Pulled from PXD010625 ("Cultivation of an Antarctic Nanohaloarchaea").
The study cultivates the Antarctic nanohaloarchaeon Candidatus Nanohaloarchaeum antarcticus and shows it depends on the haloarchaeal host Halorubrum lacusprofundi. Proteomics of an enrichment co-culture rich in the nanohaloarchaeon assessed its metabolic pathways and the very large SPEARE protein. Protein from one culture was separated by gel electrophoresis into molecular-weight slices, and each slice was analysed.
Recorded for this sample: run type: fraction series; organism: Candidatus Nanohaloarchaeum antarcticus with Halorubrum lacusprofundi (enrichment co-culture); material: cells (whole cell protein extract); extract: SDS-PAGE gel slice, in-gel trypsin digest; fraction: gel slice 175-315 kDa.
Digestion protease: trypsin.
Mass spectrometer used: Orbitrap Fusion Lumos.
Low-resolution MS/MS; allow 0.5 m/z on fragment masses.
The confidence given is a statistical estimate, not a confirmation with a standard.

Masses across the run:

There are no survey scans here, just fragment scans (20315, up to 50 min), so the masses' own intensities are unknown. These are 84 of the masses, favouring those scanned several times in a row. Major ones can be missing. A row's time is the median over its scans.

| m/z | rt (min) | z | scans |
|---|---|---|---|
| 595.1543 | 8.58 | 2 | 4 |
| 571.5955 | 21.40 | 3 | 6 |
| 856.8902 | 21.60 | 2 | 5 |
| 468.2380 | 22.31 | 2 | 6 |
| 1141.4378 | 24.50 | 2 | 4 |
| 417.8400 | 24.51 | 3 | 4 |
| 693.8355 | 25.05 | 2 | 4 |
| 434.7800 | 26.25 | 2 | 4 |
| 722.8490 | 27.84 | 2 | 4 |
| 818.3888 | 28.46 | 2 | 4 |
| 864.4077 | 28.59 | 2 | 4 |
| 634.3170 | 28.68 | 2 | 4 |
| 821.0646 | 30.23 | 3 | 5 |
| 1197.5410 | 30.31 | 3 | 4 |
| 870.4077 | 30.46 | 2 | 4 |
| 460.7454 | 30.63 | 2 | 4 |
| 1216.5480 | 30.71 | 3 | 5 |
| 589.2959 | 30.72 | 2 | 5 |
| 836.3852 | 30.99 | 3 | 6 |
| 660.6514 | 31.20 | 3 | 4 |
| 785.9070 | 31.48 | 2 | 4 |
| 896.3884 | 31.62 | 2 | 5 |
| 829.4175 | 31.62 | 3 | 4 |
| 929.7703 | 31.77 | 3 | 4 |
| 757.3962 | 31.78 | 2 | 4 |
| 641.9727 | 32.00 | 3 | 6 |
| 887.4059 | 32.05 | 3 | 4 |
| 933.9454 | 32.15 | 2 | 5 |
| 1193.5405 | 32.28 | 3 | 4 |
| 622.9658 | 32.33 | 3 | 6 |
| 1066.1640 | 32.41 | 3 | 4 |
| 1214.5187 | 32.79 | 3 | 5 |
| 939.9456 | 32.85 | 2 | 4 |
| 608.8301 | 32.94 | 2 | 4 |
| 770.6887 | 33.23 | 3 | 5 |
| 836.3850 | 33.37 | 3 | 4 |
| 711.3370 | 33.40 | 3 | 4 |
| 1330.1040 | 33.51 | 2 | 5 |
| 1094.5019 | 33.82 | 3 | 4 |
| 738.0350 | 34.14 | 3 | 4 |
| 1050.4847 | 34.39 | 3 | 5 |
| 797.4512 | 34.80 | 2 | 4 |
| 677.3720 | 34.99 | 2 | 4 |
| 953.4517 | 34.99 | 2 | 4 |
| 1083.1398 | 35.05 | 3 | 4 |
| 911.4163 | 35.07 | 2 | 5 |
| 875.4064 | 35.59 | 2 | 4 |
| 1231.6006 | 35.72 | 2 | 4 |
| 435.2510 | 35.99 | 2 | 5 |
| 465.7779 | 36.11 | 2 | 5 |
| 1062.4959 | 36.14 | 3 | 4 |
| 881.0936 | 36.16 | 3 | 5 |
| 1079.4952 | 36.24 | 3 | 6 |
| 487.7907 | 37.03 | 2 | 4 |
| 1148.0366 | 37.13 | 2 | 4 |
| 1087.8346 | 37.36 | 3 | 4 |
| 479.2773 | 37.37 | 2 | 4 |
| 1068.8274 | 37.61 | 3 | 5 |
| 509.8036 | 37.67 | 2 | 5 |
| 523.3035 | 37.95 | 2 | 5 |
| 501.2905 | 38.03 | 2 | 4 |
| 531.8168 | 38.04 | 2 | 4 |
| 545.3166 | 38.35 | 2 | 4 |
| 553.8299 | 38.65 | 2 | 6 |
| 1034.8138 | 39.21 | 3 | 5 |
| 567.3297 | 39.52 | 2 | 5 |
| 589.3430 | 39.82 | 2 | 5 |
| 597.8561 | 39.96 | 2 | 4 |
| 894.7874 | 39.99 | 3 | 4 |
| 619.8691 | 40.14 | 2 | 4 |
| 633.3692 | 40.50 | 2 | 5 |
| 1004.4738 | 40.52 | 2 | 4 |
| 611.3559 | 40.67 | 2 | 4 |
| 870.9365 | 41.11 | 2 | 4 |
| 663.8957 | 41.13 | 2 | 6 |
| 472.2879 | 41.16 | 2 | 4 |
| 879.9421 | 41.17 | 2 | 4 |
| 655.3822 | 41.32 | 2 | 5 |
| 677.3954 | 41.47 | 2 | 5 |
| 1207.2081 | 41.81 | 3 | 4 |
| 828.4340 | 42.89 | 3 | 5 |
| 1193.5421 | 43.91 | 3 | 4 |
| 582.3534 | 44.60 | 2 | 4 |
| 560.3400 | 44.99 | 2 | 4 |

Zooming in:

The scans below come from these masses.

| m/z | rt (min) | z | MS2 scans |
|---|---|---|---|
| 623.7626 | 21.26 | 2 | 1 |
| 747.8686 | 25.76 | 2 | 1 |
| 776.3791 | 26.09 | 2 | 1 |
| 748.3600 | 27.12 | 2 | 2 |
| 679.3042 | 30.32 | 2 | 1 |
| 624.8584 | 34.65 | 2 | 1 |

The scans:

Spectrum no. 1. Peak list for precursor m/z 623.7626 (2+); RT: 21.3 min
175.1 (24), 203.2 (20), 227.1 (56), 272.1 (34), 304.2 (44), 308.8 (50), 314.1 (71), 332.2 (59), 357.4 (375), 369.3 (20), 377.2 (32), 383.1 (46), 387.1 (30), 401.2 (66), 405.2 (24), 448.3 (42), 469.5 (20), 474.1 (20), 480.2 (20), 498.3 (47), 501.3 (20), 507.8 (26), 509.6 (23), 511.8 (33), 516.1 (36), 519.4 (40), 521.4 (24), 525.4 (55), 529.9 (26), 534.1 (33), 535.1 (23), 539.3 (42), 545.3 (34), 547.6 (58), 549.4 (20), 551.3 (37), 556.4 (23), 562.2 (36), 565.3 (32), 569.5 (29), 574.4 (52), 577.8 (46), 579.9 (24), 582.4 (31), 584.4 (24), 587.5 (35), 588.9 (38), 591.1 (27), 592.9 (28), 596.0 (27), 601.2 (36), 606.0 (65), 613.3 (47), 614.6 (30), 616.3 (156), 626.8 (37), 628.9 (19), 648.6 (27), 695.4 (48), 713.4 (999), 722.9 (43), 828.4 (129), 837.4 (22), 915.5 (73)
Peptide matches:
* [Acetyl]-SDSSDPPAASDR, probability 0.99
Fragment annotation:
- 175.1: y(1)
- 377.2: y(3)
- 448.3: y(4)
- 519.4: y(5)
- 616.3: y(6)
- 713.4: y(7)
- 357.4: y(7)++
- 828.4: y(8)
- 915.5: y(9)
- 332.2: b(3)
- 534.1: b(5)
- 501.3: y(5)-H2O
- 695.4: y(7)-H2O
- 227.1: b(2)-H2O
- 314.1: b(3)-H2O
- 401.2: b(4)-H2O
- 516.1: b(5)-H2O
- 613.3: b(6)-H2O
- 304.2: a(3)

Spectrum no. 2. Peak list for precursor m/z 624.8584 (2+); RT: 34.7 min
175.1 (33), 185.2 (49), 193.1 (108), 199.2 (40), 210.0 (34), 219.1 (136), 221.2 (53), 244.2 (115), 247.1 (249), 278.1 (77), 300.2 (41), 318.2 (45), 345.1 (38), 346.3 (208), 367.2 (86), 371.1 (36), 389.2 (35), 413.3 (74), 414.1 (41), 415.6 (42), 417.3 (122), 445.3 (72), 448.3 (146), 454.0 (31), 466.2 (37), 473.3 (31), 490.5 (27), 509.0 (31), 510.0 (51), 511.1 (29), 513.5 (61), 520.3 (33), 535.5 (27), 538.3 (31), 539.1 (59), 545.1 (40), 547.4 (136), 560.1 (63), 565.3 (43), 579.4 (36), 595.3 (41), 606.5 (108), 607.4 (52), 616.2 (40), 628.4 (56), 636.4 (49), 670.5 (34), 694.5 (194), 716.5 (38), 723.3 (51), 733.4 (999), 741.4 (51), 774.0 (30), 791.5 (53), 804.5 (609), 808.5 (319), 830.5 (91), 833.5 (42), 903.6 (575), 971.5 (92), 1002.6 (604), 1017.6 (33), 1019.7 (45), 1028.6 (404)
Peptide matches:
* FVVVAPGIGAYR, probability 0.99
Fragment annotation:
- 175.1: y(1)
- 466.2: y(4)
- 579.4: y(5)
- 636.4: y(6)
- 733.4: y(7)
- 367.2: y(7)++
- 804.5: y(8)
- 903.6: y(9)
- 1002.6: y(10)
- 247.1: b(2)
- 346.3: b(3)
- 445.3: b(4)
- 670.5: b(7)
- 448.3: y(4)-H2O
- 716.5: y(7)-NH3
- 595.3: b(6)-H2O
- 219.1: a(2)
- 318.2: a(3)
- 417.3: a(4)

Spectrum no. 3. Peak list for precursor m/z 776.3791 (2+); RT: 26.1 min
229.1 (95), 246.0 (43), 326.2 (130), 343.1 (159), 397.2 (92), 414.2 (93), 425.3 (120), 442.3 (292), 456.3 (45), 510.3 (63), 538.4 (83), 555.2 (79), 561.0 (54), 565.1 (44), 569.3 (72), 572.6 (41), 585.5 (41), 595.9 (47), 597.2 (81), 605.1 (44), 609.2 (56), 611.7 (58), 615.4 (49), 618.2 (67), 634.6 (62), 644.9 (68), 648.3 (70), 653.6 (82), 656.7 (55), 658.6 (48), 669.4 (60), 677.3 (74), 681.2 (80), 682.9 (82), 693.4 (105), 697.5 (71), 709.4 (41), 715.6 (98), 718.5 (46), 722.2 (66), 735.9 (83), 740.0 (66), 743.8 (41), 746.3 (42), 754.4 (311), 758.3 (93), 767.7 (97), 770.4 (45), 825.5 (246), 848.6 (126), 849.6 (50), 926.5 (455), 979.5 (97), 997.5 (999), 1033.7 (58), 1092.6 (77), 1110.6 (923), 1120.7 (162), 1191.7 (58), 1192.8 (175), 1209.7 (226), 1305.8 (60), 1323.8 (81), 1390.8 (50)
Peptide matches:
* [Carbamidomethyl]-NGNVIATAGQGYSSR, probability 0.65
Fragment annotation:
- 569.3: y(5)
- 697.5: y(6)
- 754.4: y(7)
- 825.5: y(8)
- 926.5: y(9)
- 997.5: y(10)
- 1110.6: y(11)
- 1209.7: y(12)
- 1323.8: y(13)
- 229.1: b(2)
- 343.1: b(3)
- 442.3: b(4)
- 555.2: b(5)
- 979.5: y(10)-H2O
- 1092.6: y(11)-H2O
- 1191.7: y(12)-H2O
- 1305.8: y(13)-H2O
- 653.6: y(13)-H2O++
- 326.2: b(3)-NH3
- 425.3: b(4)-NH3
- 538.4: b(5)-NH3
- 609.2: b(6)-NH3
- 709.4: b(7)-H2O
- 414.2: a(4)
- 770.4: a(8)
- 767.7: precursor-H2O++

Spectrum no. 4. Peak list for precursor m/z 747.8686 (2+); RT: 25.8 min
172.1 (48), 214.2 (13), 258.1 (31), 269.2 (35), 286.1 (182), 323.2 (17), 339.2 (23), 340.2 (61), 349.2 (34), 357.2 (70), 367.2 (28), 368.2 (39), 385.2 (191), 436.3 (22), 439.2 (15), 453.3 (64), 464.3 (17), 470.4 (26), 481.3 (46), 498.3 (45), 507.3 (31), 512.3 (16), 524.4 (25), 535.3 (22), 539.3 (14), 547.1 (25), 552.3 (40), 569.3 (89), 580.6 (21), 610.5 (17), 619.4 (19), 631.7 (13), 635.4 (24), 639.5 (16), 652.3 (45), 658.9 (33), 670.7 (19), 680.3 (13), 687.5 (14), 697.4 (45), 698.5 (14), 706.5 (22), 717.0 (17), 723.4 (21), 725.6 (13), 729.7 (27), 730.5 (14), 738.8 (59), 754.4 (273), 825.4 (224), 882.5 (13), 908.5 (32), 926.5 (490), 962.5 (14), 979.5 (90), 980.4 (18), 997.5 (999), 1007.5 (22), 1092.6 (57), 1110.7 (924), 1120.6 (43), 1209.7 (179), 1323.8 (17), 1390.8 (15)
Peptide matches:
* NGNVIATAGQGYSSR, probability 0.99
Fragment annotation:
- 349.2: y(3)
- 512.3: y(4)
- 697.4: y(6)
- 754.4: y(7)
- 825.4: y(8)
- 926.5: y(9)
- 997.5: y(10)
- 1110.7: y(11)
- 1209.7: y(12)
- 172.1: b(2)
- 286.1: b(3)
- 385.2: b(4)
- 498.3: b(5)
- 979.5: y(10)-H2O
- 1092.6: y(11)-H2O
- 269.2: b(3)-NH3
- 367.2: b(4)-H2O
- 368.2: b(4)-NH3
- 481.3: b(5)-NH3
- 652.3: b(7)-H2O
- 723.4: b(8)-H2O
- 258.1: a(3)
- 357.2: a(4)
- 470.4: a(5)
- 569.3: y(5) or b(6)
- 738.8: precursor-H2O++
- 698.5: y(6) M+1
- 980.4: y(10)-H2O M+1

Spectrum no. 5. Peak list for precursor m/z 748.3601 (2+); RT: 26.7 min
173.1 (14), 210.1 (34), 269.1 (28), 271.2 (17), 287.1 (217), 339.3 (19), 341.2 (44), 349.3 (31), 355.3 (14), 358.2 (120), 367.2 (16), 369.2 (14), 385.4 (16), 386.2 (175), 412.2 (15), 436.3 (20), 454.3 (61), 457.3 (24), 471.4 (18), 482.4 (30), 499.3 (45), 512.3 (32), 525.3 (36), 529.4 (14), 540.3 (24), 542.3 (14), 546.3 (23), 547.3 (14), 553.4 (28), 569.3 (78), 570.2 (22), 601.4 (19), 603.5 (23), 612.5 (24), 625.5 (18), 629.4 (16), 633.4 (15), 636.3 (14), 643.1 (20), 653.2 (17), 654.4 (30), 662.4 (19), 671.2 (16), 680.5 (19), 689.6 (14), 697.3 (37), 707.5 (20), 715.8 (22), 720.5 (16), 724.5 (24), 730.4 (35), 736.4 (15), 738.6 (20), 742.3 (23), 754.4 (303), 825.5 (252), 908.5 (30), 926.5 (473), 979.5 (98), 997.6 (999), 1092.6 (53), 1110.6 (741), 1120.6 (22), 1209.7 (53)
Compared with scan 4, the neutral mass is about 0.98 Da heavier. Shared peaks include scan 4's y(4), y(6), y(7), y(8), y(9), y(10), y(11) and y(12).
Peptide matches:
* N[Deamidated]GNVIATAGQGYSSR, probability 0.95
Fragment annotation:
- 349.3: y(3)
- 512.3: y(4)
- 569.3: y(5)
- 697.3: y(6)
- 754.4: y(7)
- 825.5: y(8)
- 926.5: y(9)
- 997.6: y(10)
- 1110.6: y(11)
- 1209.7: y(12)
- 287.1: b(3)
- 386.2: b(4)
- 499.3: b(5)
- 742.3: b(8)
- 908.5: y(9)-H2O
- 979.5: y(10)-H2O
- 1092.6: y(11)-H2O
- 269.1: b(3)-H2O
- 482.4: b(5)-NH3
- 553.4: b(6)-NH3
- 654.4: b(7)-NH3
- 724.5: b(8)-H2O
- 358.2: a(4)

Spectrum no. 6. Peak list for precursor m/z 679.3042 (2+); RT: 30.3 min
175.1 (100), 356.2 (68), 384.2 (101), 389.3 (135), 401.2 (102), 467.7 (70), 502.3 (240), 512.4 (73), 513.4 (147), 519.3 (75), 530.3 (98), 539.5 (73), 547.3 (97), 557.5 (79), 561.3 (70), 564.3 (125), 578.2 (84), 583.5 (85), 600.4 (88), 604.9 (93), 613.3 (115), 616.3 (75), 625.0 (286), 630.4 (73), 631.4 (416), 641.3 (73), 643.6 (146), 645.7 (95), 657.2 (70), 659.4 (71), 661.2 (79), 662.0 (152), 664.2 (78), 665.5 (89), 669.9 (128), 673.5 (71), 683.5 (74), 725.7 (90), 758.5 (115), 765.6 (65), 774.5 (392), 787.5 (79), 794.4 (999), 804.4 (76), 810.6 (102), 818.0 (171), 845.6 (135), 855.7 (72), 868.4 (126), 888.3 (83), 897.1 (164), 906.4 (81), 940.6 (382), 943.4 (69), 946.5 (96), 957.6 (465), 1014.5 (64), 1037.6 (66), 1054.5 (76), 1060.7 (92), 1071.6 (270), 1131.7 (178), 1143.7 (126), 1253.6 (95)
Peptide matches:
* DGNNYYEIVDR, probability 0.99
Fragment annotation:
- 175.1: y(1)
- 389.3: y(3)
- 502.3: y(4)
- 631.4: y(5)
- 794.4: y(6)
- 957.6: y(7)
- 1071.6: y(8)
- 401.2: b(4)
- 564.3: b(5)
- 940.6: y(7)-NH3
- 1054.5: y(8)-NH3
- 384.2: b(4)-NH3
- 547.3: b(5)-NH3

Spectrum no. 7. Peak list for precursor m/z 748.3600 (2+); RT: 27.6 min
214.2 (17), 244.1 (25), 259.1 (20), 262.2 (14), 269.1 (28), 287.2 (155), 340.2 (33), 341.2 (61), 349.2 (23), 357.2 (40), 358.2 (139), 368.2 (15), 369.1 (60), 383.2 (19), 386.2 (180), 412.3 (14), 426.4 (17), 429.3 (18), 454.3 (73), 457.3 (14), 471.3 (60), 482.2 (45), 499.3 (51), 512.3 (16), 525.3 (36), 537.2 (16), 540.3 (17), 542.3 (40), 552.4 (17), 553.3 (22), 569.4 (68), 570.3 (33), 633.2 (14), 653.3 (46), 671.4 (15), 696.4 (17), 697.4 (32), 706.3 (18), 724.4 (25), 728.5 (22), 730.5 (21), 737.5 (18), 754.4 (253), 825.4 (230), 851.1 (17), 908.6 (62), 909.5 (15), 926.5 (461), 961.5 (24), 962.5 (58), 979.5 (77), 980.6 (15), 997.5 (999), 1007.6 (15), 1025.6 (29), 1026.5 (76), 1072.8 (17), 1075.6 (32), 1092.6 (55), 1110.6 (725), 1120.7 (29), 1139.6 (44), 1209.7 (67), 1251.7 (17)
Same precursor as scan 5. Shared peaks include scan 5's y(5), y(6), y(7), y(8), y(9), y(10), y(11) and y(12).
Peptide matches:
* N[Deamidated]GNVIATAGQGYSSR, probability 0.80
* NGN[Deamidated]VIATAGQGYSSR, probability 0.20
The doubt is over which residue is modified.
Fragment annotation for the leading candidate:
- 262.2: y(2)
- 349.2: y(3)
- 512.3: y(4)
- 569.4: y(5)
- 697.4: y(6)
- 754.4: y(7)
- 825.4: y(8)
- 926.5: y(9)
- 997.5: y(10)
- 1110.6: y(11)
- 1209.7: y(12)
- 287.2: b(3)
- 386.2: b(4)
- 499.3: b(5)
- 570.3: b(6)
- 671.4: b(7)
- 244.1: y(2)-H2O
- 908.6: y(9)-H2O
- 979.5: y(10)-H2O
- 1092.6: y(11)-H2O
- 269.1: b(3)-H2O
- 368.2: b(4)-H2O
- 369.1: b(4)-NH3
- 482.2: b(5)-NH3
- 553.3: b(6)-NH3
- 724.4: b(8)-H2O
- 259.1: a(3)
- 358.2: a(4)
- 471.3: a(5)
- 542.3: a(6)

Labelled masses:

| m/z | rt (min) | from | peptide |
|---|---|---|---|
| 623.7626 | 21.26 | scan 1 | [Acetyl]-SDSSDPPAASDR |
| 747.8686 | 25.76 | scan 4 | NGNVIATAGQGYSSR |
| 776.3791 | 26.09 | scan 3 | [Carbamidomethyl]-NGNVIATAGQGYSSR (uncertain) |
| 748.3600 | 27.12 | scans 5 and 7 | N[Deamidated]GNVIATAGQGYSSR |
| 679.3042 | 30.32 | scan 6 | DGNNYYEIVDR |
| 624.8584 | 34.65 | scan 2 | FVVVAPGIGAYR |